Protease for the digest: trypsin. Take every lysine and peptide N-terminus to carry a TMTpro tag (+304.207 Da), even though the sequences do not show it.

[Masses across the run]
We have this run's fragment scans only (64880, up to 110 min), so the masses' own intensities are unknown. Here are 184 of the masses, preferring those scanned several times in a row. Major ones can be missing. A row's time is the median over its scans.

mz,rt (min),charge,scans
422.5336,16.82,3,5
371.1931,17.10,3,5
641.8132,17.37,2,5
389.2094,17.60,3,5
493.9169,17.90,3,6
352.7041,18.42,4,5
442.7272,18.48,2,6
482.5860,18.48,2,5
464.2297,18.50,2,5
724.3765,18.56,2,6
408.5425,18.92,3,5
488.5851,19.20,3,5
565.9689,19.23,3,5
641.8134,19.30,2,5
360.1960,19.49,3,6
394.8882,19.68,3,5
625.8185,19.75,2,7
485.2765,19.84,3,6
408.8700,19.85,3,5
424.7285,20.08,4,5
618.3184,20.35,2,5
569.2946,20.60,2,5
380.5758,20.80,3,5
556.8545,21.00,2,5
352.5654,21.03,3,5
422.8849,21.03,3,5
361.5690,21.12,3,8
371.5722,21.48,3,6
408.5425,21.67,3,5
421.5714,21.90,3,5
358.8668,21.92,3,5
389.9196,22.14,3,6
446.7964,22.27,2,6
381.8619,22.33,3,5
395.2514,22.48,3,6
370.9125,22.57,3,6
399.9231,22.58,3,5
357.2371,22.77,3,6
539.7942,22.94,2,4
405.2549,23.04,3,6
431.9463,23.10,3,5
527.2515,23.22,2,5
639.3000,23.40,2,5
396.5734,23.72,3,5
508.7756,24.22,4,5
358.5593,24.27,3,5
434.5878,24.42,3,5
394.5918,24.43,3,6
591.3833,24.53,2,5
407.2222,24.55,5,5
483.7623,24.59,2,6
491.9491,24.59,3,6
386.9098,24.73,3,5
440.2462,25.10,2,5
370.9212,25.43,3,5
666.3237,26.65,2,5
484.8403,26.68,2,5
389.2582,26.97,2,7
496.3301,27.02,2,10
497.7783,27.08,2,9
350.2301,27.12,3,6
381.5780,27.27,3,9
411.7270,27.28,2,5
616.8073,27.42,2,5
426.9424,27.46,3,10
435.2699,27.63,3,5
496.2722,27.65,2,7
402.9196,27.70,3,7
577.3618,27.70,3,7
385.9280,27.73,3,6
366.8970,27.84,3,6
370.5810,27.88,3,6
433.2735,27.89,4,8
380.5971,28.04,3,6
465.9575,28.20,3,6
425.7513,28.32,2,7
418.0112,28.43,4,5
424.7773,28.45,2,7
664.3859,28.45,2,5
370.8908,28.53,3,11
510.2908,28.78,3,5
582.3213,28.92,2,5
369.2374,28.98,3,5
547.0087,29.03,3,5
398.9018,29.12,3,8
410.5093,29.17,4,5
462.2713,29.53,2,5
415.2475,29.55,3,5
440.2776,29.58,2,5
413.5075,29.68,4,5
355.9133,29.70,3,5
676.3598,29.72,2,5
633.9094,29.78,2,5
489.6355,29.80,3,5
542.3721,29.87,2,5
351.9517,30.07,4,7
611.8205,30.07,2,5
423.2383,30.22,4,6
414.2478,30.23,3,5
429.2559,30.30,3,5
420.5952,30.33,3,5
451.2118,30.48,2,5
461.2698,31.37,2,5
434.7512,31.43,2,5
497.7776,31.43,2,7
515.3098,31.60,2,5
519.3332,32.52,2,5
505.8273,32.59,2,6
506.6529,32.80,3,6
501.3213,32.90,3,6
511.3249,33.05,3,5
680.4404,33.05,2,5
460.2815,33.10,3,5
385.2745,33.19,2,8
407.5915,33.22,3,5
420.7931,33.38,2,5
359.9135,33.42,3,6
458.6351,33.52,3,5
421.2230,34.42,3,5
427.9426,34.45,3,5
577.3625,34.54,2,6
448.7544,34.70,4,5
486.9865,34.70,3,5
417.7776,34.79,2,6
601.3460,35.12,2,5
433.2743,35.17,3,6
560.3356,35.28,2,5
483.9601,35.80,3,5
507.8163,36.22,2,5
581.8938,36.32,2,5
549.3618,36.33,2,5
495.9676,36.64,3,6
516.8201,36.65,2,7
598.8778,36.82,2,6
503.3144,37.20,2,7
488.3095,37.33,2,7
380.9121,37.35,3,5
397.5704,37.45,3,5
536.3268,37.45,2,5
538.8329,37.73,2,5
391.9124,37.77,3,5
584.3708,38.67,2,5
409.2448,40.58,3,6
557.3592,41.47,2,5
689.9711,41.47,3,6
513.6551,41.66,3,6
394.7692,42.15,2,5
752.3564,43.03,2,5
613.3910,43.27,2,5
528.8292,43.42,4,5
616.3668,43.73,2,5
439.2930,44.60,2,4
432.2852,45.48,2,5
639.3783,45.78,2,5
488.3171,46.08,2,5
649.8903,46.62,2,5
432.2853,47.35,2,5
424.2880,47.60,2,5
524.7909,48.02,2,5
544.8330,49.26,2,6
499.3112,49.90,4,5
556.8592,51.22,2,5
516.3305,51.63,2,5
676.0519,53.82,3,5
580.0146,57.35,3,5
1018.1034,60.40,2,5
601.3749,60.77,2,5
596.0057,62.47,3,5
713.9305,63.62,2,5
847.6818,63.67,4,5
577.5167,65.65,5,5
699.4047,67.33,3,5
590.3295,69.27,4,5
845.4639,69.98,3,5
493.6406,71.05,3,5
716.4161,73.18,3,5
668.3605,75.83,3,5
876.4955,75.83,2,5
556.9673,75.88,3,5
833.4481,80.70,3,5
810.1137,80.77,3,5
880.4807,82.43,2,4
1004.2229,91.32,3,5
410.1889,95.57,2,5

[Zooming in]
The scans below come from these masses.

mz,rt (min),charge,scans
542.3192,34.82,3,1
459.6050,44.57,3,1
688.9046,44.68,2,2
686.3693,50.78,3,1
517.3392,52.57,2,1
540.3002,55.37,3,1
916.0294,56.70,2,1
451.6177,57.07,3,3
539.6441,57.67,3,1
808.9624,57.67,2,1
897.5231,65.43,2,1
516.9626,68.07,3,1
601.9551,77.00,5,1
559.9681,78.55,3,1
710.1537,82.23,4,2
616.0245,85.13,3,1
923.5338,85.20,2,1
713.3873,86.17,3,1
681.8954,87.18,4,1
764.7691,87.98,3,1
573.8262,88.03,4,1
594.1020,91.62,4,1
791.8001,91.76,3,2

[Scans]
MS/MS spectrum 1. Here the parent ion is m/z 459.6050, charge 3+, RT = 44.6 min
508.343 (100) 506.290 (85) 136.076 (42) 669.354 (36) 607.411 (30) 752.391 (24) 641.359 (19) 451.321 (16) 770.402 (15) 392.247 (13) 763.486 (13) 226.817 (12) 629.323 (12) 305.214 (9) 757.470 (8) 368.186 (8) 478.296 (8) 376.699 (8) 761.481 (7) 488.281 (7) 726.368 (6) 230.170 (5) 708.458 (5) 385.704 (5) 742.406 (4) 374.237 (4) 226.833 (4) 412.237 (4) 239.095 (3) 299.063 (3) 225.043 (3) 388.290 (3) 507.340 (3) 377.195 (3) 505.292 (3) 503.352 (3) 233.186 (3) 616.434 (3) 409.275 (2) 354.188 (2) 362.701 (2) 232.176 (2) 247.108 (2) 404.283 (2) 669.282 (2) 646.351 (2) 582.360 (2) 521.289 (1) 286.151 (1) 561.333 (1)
Ions assigned:
451.321: y1
508.343: y2
607.411: y3
708.458: y4
392.247: b1
506.290: b2
669.354: b3
770.402: b4
488.281: b2-H2O
752.391: b4-H2O
478.296: a2
641.359: a3
742.406: a4
136.076: Y immonium
305.214: whole tag
Sequence: SNYTVGK, 0.99

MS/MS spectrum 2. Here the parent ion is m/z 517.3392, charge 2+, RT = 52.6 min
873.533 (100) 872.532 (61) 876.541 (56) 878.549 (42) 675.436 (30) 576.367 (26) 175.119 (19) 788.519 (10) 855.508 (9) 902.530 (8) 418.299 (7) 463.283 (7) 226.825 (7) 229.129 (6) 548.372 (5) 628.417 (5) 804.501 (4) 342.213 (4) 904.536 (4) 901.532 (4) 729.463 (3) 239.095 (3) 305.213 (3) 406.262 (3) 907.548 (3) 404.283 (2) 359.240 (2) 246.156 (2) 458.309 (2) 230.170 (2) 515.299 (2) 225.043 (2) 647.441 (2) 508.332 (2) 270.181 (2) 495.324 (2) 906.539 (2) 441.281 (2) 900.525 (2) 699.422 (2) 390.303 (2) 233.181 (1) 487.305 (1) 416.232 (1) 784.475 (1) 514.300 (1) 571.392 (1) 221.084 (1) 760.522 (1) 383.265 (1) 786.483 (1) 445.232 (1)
Ions assigned:
175.119: y1
246.156: y2
359.240: y3
458.309: y4
571.392: y5
628.417: y6
406.262: b1
463.283: b2
576.367: b3
675.436: b4
788.519: b5
229.129: y2-NH3
342.213: y3-NH3
441.281: y4-NH3
548.372: a3
647.441: a4
760.522: a5
508.332: parent-H2O²⁺
270.181: int(GIV)
383.265: int(GIVL)
305.213: whole tag
Sequence: TGIVLAR, 0.99

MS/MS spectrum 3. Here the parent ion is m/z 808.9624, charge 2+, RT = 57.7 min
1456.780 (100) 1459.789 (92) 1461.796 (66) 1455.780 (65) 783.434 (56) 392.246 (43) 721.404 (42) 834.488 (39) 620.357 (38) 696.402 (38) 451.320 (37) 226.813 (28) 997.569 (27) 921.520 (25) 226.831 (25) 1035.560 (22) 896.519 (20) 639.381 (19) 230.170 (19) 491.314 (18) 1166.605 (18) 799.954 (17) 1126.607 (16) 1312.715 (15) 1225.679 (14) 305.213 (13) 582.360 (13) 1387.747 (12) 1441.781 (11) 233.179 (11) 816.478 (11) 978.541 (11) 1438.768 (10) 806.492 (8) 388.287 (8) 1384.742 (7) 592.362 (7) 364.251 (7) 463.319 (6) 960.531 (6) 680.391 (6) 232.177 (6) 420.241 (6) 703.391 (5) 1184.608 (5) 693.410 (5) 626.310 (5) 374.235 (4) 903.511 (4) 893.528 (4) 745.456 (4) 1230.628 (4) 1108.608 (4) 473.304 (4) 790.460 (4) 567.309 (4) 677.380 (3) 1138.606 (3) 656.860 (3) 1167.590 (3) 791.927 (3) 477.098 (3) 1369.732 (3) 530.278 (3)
Ions assigned:
451.320: y1
582.360: y2
639.381: y3
696.402: y4
783.434: y5
896.519: y6
997.569: y7
1126.607: y8
1225.679: y9
392.246: b1
491.314: b2
620.357: b3
721.404: b4
834.488: b5
921.520: b6
978.541: b7
1035.560: b8
1166.605: b9
1108.608: y8-H2O
473.304: b2-H2O
703.391: b4-H2O
816.478: b5-H2O
903.511: b6-H2O
960.531: b7-H2O
364.251: a1
463.319: a2
592.362: a3
693.410: a4
806.492: a5
893.528: a6
1138.606: a9
799.954: parent-H2O²⁺
305.213: whole tag
Sequence: SVETLSGGMK, 0.99

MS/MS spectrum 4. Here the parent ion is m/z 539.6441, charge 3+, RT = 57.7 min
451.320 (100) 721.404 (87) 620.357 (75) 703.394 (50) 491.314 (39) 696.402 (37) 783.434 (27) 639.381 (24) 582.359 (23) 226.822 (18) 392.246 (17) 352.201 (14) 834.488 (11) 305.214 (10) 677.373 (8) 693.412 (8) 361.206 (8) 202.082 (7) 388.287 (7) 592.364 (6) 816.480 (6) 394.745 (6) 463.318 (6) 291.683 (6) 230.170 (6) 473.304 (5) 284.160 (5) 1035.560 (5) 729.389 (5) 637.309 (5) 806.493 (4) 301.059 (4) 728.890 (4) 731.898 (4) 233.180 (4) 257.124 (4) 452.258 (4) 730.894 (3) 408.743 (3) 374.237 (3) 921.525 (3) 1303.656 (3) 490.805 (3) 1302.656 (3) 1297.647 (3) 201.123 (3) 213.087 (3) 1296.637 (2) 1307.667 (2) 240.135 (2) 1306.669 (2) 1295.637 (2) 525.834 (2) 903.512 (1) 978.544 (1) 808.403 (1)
The same neutral mass as scan 3, in a different charge state and at about the same time. Shared peaks include that scan's b6, b7, b8, y1, y2, y3, y4 and y5.
Ions assigned:
451.320: y1
582.359: y2
291.683: y2²⁺
639.381: y3
696.402: y4
783.434: y5
392.246: b1
491.314: b2
620.357: b3
721.404: b4
834.488: b5
921.525: b6
978.544: b7
1035.560: b8
473.304: b2-H2O
703.394: b4-H2O
816.480: b5-H2O
903.512: b6-H2O
463.318: a2
592.364: a3
693.412: a4
806.493: a5
201.123: int(LS)
202.082: int(SGG)
305.214: whole tag
Sequence: SVETLSGGMK, 0.99

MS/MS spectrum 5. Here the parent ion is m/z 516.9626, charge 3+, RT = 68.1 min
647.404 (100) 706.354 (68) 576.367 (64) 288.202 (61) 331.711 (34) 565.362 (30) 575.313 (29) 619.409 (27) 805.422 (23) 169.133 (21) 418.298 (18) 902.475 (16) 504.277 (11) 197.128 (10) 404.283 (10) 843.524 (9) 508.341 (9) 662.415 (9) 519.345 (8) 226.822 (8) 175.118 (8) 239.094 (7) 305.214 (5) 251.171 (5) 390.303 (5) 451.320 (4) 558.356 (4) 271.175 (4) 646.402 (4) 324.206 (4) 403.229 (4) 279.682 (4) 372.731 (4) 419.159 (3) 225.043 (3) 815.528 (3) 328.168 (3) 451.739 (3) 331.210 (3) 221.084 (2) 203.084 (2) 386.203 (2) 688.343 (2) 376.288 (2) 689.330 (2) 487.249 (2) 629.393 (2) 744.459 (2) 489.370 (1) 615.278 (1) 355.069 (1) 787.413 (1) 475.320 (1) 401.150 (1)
Ions assigned:
175.118: y1
288.202: y2
403.229: y3
504.277: y4
575.313: y5
706.354: y6
805.422: y7
902.475: y8
451.739: y8²⁺
418.298: b1
519.345: b2
576.367: b3
647.404: b4
744.459: b5
843.524: b6
271.175: y2-NH3
386.203: y3-NH3
487.249: y4-NH3
688.343: y6-H2O
689.330: y6-NH3
787.413: y7-H2O
558.356: b3-H2O
629.393: b4-H2O
390.303: a1
619.409: a4
815.528: a6
169.133: int(PV-CO)
197.128: int(PV)
203.084: int(MA)
328.168: int(PVM)
419.159: int(MATD)
615.278: int(PVMATD)
305.214: whole tag
Sequence: LTGAPVMATDLR, 0.99

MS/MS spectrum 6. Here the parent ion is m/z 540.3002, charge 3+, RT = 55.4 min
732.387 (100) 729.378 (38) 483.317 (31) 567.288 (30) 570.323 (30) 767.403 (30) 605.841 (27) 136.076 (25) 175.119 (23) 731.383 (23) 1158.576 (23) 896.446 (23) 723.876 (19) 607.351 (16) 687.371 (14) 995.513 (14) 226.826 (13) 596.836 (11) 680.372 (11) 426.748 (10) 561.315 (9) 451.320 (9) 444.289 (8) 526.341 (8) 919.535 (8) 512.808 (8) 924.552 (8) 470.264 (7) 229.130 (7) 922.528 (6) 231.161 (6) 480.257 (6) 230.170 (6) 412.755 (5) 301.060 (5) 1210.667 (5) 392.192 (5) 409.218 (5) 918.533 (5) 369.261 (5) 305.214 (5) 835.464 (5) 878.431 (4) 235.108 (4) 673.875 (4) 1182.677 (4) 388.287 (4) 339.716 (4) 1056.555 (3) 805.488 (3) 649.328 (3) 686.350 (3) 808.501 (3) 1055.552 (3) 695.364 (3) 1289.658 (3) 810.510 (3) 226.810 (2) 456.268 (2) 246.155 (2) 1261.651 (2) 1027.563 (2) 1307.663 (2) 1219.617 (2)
Ions assigned:
175.119: y1
246.155: y2
409.218: y3
480.257: y4
567.288: y5
680.372: y6
767.403: y7
896.446: y8
995.513: y9
1158.576: y10
231.161: b1²⁺
426.748: b4²⁺
470.264: b5²⁺
570.323: b7²⁺
1210.667: b8
605.841: b8²⁺
687.371: b9²⁺
229.130: y2-NH3
392.192: y3-NH3
878.431: y8-H2O
607.351: b2-NH3
835.464: b4-NH3
561.315: b7-H2O²⁺
596.836: b8-H2O²⁺
1182.677: a8
235.108: int(AY)
136.076: Y immonium
305.214: whole tag
Sequence: RYVESLSAYAR, 0.99

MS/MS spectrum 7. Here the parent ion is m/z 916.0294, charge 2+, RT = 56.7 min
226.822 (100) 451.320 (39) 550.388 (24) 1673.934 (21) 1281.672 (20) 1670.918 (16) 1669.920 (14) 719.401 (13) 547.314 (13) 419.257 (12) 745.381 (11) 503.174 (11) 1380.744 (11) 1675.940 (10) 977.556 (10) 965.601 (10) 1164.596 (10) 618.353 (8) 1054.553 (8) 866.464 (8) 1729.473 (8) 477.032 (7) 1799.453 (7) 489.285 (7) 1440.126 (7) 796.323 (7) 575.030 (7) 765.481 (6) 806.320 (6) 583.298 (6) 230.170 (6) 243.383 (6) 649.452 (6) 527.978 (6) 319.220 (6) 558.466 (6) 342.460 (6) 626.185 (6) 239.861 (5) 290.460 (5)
Ions assigned:
451.320: y1
550.388: y2
649.452: y3
965.601: y6
419.257: b1
547.314: b2
618.353: b3
719.401: b4
866.464: b5
1054.553: b7
1281.672: b9
1380.744: b10
1164.596: b8-H2O
Sequence: NQATFSTQVVK, 0.99

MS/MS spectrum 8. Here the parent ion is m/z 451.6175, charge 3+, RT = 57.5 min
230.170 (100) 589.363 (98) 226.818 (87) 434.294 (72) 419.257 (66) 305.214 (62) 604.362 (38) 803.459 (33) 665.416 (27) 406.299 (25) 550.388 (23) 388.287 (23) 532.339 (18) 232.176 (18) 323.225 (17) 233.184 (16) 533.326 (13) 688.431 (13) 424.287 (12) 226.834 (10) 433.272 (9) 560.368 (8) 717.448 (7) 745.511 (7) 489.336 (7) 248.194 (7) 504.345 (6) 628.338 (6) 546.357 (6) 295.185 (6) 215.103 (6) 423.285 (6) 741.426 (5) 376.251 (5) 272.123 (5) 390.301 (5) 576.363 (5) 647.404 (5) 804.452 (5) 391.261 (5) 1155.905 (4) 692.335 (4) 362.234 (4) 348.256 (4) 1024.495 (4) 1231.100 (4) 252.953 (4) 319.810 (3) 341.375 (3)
Ions assigned:
550.388: y2
665.416: y3
419.257: b1
532.339: b2
589.363: b3
688.431: b4
803.459: b5
434.294: y1-NH3
647.404: y3-H2O
391.261: a1
504.345: a2
272.123: int(GVD)
305.214: whole tag
Sequence: NLGVDVK, 0.98

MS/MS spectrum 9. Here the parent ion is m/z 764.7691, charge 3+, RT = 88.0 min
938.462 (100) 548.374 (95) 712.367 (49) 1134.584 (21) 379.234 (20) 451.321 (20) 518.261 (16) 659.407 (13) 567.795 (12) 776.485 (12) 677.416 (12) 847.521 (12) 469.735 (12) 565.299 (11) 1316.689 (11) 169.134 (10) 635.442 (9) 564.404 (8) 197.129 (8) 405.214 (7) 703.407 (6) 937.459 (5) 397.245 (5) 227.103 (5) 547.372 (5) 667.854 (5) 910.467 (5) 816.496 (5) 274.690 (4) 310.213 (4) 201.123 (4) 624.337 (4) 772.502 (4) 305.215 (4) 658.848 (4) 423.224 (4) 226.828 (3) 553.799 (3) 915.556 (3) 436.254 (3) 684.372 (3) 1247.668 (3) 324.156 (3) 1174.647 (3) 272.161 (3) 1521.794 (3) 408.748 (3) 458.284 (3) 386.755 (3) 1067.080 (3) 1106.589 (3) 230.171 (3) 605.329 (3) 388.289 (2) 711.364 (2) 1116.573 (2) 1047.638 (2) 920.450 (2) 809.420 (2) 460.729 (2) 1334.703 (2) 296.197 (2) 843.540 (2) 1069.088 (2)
Ions assigned:
451.321: y1
564.404: y2
635.442: y3
772.502: y4
386.755: y4²⁺
843.540: y5
703.407: b4
816.496: b5
915.556: b6
305.215: whole tag
Sequence: GLNNLVEEFEAHAIK, 0.90
Apparently also in the isolation window: MEFPEPVISIAVEPK, 3+, precursor 765.44. Ions: y2 548.374, b2 565.299, y3 677.416, b3 712.367, y4 776.485, b4 809.420, y5 847.521, b5 938.462, y7 1047.638, b7 1134.584, b8 1247.668, b9 1334.703

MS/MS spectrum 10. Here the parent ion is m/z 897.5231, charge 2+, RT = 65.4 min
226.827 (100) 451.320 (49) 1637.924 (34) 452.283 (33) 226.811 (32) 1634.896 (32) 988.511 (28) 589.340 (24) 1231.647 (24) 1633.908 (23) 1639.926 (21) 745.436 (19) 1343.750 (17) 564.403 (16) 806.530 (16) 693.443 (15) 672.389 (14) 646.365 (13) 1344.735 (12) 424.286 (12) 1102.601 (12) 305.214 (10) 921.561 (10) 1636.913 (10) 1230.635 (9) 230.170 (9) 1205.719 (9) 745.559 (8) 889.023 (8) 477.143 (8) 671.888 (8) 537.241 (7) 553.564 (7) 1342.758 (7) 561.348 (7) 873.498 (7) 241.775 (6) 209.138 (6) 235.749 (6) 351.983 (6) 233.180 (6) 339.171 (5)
Ions assigned:
451.320: y1
564.403: y2
693.443: y3
806.530: y4
921.561: y5
1205.719: y8
1342.758: y9
671.888: y9²⁺
452.283: b1
589.340: b2
646.365: b3
745.436: b4
873.498: b5
988.511: b6
1230.635: b8
1343.750: b9
424.286: a1
561.348: a2
889.023: parent-NH3²⁺
305.214: whole tag
Sequence: FHGVQDIEIK, 0.99

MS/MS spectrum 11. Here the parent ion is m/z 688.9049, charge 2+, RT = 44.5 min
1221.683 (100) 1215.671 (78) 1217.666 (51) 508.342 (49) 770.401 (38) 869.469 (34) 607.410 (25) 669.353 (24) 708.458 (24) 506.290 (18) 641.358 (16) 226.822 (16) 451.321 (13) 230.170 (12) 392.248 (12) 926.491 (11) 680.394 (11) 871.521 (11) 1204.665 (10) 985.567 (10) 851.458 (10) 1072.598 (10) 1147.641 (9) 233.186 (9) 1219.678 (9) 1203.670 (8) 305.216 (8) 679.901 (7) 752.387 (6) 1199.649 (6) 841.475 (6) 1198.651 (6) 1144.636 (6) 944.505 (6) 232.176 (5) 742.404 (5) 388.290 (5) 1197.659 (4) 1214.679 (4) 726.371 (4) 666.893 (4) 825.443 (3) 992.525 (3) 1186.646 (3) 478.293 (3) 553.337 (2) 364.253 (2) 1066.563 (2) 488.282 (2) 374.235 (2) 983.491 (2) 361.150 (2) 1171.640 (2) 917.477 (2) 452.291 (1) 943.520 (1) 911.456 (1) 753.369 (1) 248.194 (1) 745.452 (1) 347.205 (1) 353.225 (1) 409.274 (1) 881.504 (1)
Same neutral mass as scan 1, at another charge and at about the same time. The peaks in common include that scan's b1, b2, b3, b4, y1, y2, y3 and y4.
Ions assigned:
451.321: y1
508.342: y2
607.410: y3
708.458: y4
871.521: y5
985.567: y6
392.248: b1
506.290: b2
669.353: b3
770.401: b4
869.469: b5
926.491: b6
488.282: b2-H2O
752.387: b4-H2O
753.369: b4-NH3
851.458: b5-H2O
364.253: a1
478.293: a2
641.358: a3
742.404: a4
841.475: a5
679.901: parent-H2O²⁺
680.394: parent-NH3²⁺
305.216: whole tag
Sequence: SNYTVGK, 0.99

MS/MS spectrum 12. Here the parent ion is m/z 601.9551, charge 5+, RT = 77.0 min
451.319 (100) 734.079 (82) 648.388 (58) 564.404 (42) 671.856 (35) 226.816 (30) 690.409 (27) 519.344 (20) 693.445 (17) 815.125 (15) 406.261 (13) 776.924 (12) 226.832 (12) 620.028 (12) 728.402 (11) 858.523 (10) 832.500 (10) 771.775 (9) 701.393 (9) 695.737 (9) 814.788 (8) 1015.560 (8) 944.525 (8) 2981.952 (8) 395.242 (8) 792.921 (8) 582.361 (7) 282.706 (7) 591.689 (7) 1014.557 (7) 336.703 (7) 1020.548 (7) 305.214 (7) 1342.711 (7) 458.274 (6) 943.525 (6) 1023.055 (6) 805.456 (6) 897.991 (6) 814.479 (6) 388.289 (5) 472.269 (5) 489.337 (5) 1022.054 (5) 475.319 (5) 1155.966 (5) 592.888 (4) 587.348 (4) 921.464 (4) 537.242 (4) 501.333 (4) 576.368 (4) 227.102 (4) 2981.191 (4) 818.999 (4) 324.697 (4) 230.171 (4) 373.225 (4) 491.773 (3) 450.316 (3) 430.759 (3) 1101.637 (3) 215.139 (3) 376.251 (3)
Against scan 10, the neutral mass is about 1211.71 Da heavier. Recurring here: that scan's y1, y2 and y3.
Ions assigned:
451.319: y1
564.404: y2
282.706: y2²⁺
693.445: y3
406.261: b1
519.344: b2
648.388: b3
858.523: b5
832.500: b9²⁺
620.028: b11³⁺
695.737: b13³⁺
734.079: b14³⁺
771.775: b15³⁺
814.788: b16³⁺
501.333: b2-H2O
227.102: int(EP)
305.214: whole tag
815.125: b16³⁺ isotope
Sequence: TIEPLPEKFHGVQDIEIK, 0.99
Apparently also in the isolation window: AVTNVAELNALVER, 3+, precursor 601.68. Ions: b2 475.319, b3 576.368, y5 587.348, b4 690.409, y6 701.393, y7 814.479, y8 943.525, y9 1014.557

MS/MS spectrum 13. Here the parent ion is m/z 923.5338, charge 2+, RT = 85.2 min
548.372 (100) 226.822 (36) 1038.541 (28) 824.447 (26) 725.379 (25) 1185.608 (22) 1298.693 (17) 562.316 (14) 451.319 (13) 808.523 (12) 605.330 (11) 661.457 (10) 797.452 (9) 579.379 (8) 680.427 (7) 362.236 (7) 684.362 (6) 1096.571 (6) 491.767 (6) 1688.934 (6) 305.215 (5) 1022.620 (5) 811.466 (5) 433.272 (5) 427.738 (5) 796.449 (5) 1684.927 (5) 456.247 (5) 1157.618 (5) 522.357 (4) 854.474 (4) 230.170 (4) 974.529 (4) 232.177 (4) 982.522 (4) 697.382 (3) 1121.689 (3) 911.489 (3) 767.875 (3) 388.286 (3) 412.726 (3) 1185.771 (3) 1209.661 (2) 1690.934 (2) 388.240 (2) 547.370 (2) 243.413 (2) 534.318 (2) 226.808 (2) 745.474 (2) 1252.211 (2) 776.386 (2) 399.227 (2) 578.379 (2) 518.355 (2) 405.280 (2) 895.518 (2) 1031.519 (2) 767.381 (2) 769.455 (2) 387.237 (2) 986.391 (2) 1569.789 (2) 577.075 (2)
Ions assigned:
451.319: y1
548.372: y2
661.457: y3
808.523: y4
1022.620: y6
1121.689: y7
362.236: b1
433.272: b2
562.316: b3
725.379: b4
824.447: b5
1038.541: b7
1185.608: b8
1298.693: b9
405.280: a2
534.318: a3
697.382: a4
796.449: a5
1157.618: a8
305.215: whole tag
Sequence: GAEYVVDFLPK, 0.99

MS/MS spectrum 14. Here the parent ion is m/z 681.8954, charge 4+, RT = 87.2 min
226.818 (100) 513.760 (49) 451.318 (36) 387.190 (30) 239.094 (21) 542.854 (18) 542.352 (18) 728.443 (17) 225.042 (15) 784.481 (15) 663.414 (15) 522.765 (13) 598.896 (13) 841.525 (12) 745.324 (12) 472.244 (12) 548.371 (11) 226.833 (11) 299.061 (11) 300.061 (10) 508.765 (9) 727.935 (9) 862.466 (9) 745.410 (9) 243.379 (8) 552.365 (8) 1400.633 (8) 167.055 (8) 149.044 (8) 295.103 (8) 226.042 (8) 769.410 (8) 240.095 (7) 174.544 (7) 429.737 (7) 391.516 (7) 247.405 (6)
Ions assigned:
451.318: y1
542.352: y4²⁺
598.896: y5²⁺
663.414: y6²⁺
727.935: y7²⁺
784.481: y8²⁺
387.190: b4²⁺
472.244: b6²⁺
522.765: b7²⁺
513.760: b7-H2O²⁺
542.854: y4²⁺ isotope
Sequence: HSEDLGTLLEELAEKK, 0.99

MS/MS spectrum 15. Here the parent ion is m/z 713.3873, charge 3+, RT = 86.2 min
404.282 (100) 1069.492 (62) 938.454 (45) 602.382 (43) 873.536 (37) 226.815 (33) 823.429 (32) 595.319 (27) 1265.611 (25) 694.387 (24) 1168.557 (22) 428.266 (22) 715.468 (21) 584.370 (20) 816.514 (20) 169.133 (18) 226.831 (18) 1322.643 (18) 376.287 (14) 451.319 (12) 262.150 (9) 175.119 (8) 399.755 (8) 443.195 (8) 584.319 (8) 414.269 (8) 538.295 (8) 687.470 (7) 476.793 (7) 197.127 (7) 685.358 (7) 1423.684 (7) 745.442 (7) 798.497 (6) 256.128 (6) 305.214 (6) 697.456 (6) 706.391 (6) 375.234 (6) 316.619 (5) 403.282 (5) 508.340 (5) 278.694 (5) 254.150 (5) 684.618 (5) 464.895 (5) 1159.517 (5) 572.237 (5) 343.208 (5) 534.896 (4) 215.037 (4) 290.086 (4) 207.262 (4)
Ions assigned:
175.119: y1
262.150: y2
375.234: y3
538.295: y4
595.319: y5
694.387: y6
823.429: y7
938.454: y8
1069.492: y9
1168.557: y10
1265.611: y11
1322.643: y12
1423.684: y13
404.282: b1
602.382: b3
715.468: b4
816.514: b5
873.536: b6
584.370: b3-H2O
697.456: b4-H2O
798.497: b5-H2O
376.287: a1
687.470: a4
169.133: int(PV-CO)
197.127: int(PV)
254.150: int(GPV)
256.128: int(TGP)
443.195: int(PVMD)
572.237: int(PVMDE)
305.214: whole tag
Sequence: VPTLTGPVMDEVGYLSR, 0.99

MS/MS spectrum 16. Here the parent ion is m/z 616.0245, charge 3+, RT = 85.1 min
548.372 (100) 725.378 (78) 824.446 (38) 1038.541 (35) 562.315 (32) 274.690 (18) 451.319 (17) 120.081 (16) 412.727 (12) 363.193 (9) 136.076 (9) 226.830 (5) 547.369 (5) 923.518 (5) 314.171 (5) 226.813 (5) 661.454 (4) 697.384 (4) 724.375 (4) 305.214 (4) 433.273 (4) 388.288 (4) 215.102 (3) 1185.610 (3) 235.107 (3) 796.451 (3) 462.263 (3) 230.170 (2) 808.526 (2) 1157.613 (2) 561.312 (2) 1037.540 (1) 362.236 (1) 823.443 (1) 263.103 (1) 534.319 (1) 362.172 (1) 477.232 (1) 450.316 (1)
Same neutral mass as scan 13, at another charge and at about the same time. Recurring here: scan 13's b4, b5, b7, b8, y1, y2, y3 and y4.
Ions assigned:
451.319: y1
548.372: y2
274.690: y2²⁺
661.454: y3
808.526: y4
362.236: b1
433.273: b2
562.315: b3
725.378: b4
824.446: b5
923.518: b6
1038.541: b7
1185.610: b8
534.319: a3
697.384: a4
796.451: a5
1157.613: a8
215.102: int(VD)
235.107: int(DF-CO)
263.103: int(DF)
314.171: int(VVD)
362.172: int(VDF)
477.232: int(YVVD)
120.081: F immonium
136.076: Y immonium
305.214: whole tag
Sequence: GAEYVVDFLPK, 0.99

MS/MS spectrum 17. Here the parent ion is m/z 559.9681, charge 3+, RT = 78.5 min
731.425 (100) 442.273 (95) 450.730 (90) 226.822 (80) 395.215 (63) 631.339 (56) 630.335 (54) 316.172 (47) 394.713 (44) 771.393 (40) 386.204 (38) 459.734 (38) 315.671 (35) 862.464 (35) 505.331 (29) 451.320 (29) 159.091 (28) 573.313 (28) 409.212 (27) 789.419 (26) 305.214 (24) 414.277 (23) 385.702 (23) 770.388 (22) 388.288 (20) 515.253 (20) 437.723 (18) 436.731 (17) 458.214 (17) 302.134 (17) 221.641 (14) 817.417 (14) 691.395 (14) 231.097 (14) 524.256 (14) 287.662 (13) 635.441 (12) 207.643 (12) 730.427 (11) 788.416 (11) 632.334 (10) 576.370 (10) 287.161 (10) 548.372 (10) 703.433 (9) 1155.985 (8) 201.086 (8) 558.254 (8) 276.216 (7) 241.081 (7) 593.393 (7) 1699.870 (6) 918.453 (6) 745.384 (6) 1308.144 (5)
Ions assigned: -
Sequence: unidentified

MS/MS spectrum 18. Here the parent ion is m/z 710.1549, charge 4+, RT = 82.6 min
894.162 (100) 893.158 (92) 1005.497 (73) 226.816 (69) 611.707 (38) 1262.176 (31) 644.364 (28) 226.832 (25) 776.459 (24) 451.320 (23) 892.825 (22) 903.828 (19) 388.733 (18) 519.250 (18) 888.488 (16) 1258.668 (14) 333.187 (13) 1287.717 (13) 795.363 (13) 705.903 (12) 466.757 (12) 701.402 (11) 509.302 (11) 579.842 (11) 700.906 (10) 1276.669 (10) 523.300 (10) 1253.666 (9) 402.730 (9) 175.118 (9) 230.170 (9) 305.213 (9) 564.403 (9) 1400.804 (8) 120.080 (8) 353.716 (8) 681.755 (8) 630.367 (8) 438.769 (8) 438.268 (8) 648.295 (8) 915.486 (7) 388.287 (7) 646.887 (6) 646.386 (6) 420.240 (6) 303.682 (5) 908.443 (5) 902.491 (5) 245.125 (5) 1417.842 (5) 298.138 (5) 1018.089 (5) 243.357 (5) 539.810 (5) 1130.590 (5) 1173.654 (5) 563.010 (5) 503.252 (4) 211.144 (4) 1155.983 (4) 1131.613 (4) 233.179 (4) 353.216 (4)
Ions assigned:
175.118: y1
333.187: y3
519.250: y5
648.295: y6
795.363: y7
908.443: y8
1005.497: y9
503.252: y9²⁺
420.240: b1
402.730: b4²⁺
466.757: b5²⁺
523.300: b6²⁺
579.842: b7²⁺
1287.717: b8
644.364: b8²⁺
1400.804: b9
700.906: b9²⁺
611.707: b10³⁺
681.755: b12³⁺
245.125: y2-NH3
915.486: b5-NH3
705.903: parent-NH3⁴⁺
120.080: F immonium
305.213: whole tag
701.402: b9²⁺ isotope
Sequence: DRVEQILEIKPLFEGEASR, 0.99

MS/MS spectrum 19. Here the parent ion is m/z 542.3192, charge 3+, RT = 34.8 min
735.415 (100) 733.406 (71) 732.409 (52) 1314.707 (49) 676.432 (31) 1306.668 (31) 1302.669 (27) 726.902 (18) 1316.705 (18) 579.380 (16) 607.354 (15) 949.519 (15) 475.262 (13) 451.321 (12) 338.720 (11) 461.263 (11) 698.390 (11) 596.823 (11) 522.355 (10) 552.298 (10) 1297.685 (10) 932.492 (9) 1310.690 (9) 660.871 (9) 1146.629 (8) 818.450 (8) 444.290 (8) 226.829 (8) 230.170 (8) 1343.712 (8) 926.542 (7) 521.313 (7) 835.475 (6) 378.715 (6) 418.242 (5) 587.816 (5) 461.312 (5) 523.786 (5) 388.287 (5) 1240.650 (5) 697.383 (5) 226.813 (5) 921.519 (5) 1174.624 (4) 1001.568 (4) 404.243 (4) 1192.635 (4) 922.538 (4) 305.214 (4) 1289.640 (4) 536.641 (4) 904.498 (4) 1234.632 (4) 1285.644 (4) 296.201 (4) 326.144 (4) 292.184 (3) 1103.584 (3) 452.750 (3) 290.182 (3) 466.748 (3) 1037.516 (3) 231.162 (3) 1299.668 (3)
Ions assigned:
451.321: y1
522.355: y2
579.380: y3
676.432: y4
338.720: y4²⁺
1001.568: y7
461.312: b1
231.162: b1²⁺
835.475: b4
418.242: b4²⁺
949.519: b5
475.262: b5²⁺
523.786: b6²⁺
1103.584: b7
552.298: b7²⁺
1174.624: b8
587.816: b8²⁺
607.354: b2-NH3
818.450: b4-NH3
932.492: b5-NH3
466.748: b5-NH3²⁺
921.519: a5
1146.629: a8
536.641: parent-NH3³⁺
326.144: int(PNN)
305.214: whole tag
Sequence: RYPNNPGAK, 0.99

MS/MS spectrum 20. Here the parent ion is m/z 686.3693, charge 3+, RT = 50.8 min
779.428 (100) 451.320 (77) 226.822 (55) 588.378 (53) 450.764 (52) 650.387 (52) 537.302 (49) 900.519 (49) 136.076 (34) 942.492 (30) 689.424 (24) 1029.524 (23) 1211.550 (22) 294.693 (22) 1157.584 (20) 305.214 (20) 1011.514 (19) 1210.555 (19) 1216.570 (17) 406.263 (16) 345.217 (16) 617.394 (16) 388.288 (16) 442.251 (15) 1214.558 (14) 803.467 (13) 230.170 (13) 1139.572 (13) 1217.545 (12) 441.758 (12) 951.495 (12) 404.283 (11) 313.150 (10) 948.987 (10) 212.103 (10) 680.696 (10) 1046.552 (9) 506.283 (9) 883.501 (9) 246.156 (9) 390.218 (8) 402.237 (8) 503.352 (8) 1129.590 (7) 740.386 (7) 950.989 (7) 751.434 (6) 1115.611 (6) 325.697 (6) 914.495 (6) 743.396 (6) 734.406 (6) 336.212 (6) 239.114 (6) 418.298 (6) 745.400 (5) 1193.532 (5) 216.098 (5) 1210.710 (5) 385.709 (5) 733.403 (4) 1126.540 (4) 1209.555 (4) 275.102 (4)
Ions assigned:
451.320: y1
588.378: y2
294.693: y2²⁺
689.424: y3
345.217: y3²⁺
803.467: y4
402.237: y4²⁺
900.519: y5
450.764: y5²⁺
1115.611: y7
406.263: b1
537.302: b2
650.387: b3
779.428: b4
942.492: b5
1029.524: b6
1157.584: b7
336.212: y3-H2O²⁺
883.501: y5-NH3
441.758: y5-H2O²⁺
442.251: y5-NH3²⁺
506.283: y6-NH3²⁺
1011.514: b6-H2O
1139.572: b7-H2O
751.434: a4
914.495: a5
1129.590: a7
680.696: parent-NH3³⁺
212.103: int(PN)
216.098: int(SQ)
239.114: int(TH)
313.150: int(SQP)
136.076: Y immonium
305.214: whole tag
Sequence: TMIEYSQPNTHK, 0.99

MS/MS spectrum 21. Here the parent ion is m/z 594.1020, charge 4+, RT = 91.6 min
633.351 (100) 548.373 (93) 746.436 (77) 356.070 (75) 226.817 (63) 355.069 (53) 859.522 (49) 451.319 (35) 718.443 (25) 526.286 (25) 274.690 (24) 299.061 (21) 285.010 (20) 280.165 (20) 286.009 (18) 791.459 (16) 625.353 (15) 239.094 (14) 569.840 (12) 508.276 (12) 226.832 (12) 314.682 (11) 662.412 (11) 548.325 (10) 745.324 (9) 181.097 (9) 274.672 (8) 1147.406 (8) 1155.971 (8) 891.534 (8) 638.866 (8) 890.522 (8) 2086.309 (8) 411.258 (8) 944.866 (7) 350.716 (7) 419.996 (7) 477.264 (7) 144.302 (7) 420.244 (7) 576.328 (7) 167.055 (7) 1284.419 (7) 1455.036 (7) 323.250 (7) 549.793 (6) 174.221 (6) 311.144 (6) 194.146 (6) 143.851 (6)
Ions assigned:
451.319: y1
548.373: y2
274.690: y2²⁺
662.412: y3
791.459: y4
890.522: y5
420.244: b1
477.264: b2
576.328: b3
633.351: b4
746.436: b5
859.522: b6
718.443: a5
411.258: int(LPTV)
526.286: int(PTVLD)
625.353: int(PTVLDV)
Sequence: DGVGLLPTVLDVVENPK, 0.99

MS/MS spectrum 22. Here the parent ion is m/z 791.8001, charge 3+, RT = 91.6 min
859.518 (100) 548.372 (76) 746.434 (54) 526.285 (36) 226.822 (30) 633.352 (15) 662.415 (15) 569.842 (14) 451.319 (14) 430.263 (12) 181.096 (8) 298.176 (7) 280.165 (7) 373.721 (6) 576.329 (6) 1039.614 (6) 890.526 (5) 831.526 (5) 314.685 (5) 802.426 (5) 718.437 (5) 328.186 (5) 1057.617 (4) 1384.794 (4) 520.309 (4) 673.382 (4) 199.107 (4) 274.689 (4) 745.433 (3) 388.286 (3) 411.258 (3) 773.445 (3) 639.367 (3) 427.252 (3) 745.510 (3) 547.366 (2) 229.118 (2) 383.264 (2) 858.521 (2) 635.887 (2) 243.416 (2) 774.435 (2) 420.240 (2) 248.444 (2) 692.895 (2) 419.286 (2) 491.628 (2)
Same neutral mass as scan 21, in a different charge state and at about the same time. Shared peaks include that scan's b4, b5, b6, y1, y2, y2²⁺, y3 and y5.
Ions assigned:
451.319: y1
548.372: y2
274.689: y2²⁺
662.415: y3
890.526: y5
420.240: b1
576.329: b3
633.352: b4
746.434: b5
859.518: b6
1057.617: b8
1384.794: b11
773.445: y4-H2O
774.435: y4-NH3
1039.614: b8-H2O
718.437: a5
831.526: a6
181.096: int(PT-H2O)
199.107: int(PT)
229.118: int(LD)
280.165: int(PTV-H2O)
298.176: int(PTV)
328.186: int(VLD)
383.264: int(VGLL)
411.258: int(LPTV)
427.252: int(VLDV)
526.285: int(PTVLD)
Sequence: DGVGLLPTVLDVVENPK, 0.99

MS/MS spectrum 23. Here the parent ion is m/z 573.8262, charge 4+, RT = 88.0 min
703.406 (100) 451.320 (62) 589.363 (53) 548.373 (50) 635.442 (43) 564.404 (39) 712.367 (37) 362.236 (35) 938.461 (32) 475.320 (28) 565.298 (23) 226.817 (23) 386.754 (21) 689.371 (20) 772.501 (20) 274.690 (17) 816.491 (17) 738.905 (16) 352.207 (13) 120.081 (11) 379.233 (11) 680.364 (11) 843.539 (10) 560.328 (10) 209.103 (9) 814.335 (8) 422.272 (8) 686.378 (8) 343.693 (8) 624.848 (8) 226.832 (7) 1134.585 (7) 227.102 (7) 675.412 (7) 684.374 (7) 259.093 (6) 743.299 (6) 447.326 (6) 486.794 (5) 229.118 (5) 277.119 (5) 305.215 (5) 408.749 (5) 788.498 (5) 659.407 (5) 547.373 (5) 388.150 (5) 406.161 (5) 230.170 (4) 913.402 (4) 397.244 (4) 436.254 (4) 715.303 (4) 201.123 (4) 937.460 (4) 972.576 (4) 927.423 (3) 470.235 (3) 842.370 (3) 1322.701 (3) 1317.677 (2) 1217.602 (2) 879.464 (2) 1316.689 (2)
Same neutral mass as scan 9, at another charge and at about the same time. The peaks in common include scan 9's b4, b5, y1, y2, y3, y4, y4²⁺ and y5.
Ions assigned:
451.320: y1
564.404: y2
635.442: y3
772.501: y4
386.754: y4²⁺
843.539: y5
422.272: y5²⁺
972.576: y6
486.794: y6²⁺
560.328: y7²⁺
624.848: y8²⁺
689.371: y9²⁺
738.905: y10²⁺
362.236: b1
475.320: b2
589.363: b3
703.406: b4
816.491: b5
547.373: y2-NH3
680.364: y9-H2O²⁺
686.378: b4-NH3
447.326: a2
675.412: a4
788.498: a5
201.123: int(VE-CO)
209.103: int(AH)
229.118: int(VE)
259.093: int(EE)
277.119: int(EF)
388.150: int(EEF-H2O)
406.161: int(EEF)
120.081: F immonium
305.215: whole tag
Sequence: GLNNLVEEFEAHAIK, 0.99

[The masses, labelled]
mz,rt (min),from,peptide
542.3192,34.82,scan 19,RYPNNPGAK
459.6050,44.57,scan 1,SNYTVGK
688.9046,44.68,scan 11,SNYTVGK
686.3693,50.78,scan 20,TMIEYSQPNTHK
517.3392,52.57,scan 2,TGIVLAR
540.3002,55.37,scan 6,RYVESLSAYAR
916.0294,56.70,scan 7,NQATFSTQVVK
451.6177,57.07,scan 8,NLGVDVK
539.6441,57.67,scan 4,SVETLSGGMK
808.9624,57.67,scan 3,SVETLSGGMK
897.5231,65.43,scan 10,FHGVQDIEIK
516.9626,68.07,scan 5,LTGAPVMATDLR
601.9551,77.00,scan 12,TIEPLPEKFHGVQDIEIK
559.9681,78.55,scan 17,unknown
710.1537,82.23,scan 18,DRVEQILEIKPLFEGEASR
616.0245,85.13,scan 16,GAEYVVDFLPK
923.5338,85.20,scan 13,GAEYVVDFLPK
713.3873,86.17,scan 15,VPTLTGPVMDEVGYLSR
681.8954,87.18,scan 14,HSEDLGTLLEELAEKK
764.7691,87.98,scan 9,GLNNLVEEFEAHAIK
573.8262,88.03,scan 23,GLNNLVEEFEAHAIK
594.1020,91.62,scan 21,DGVGLLPTVLDVVENPK
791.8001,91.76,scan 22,DGVGLLPTVLDVVENPK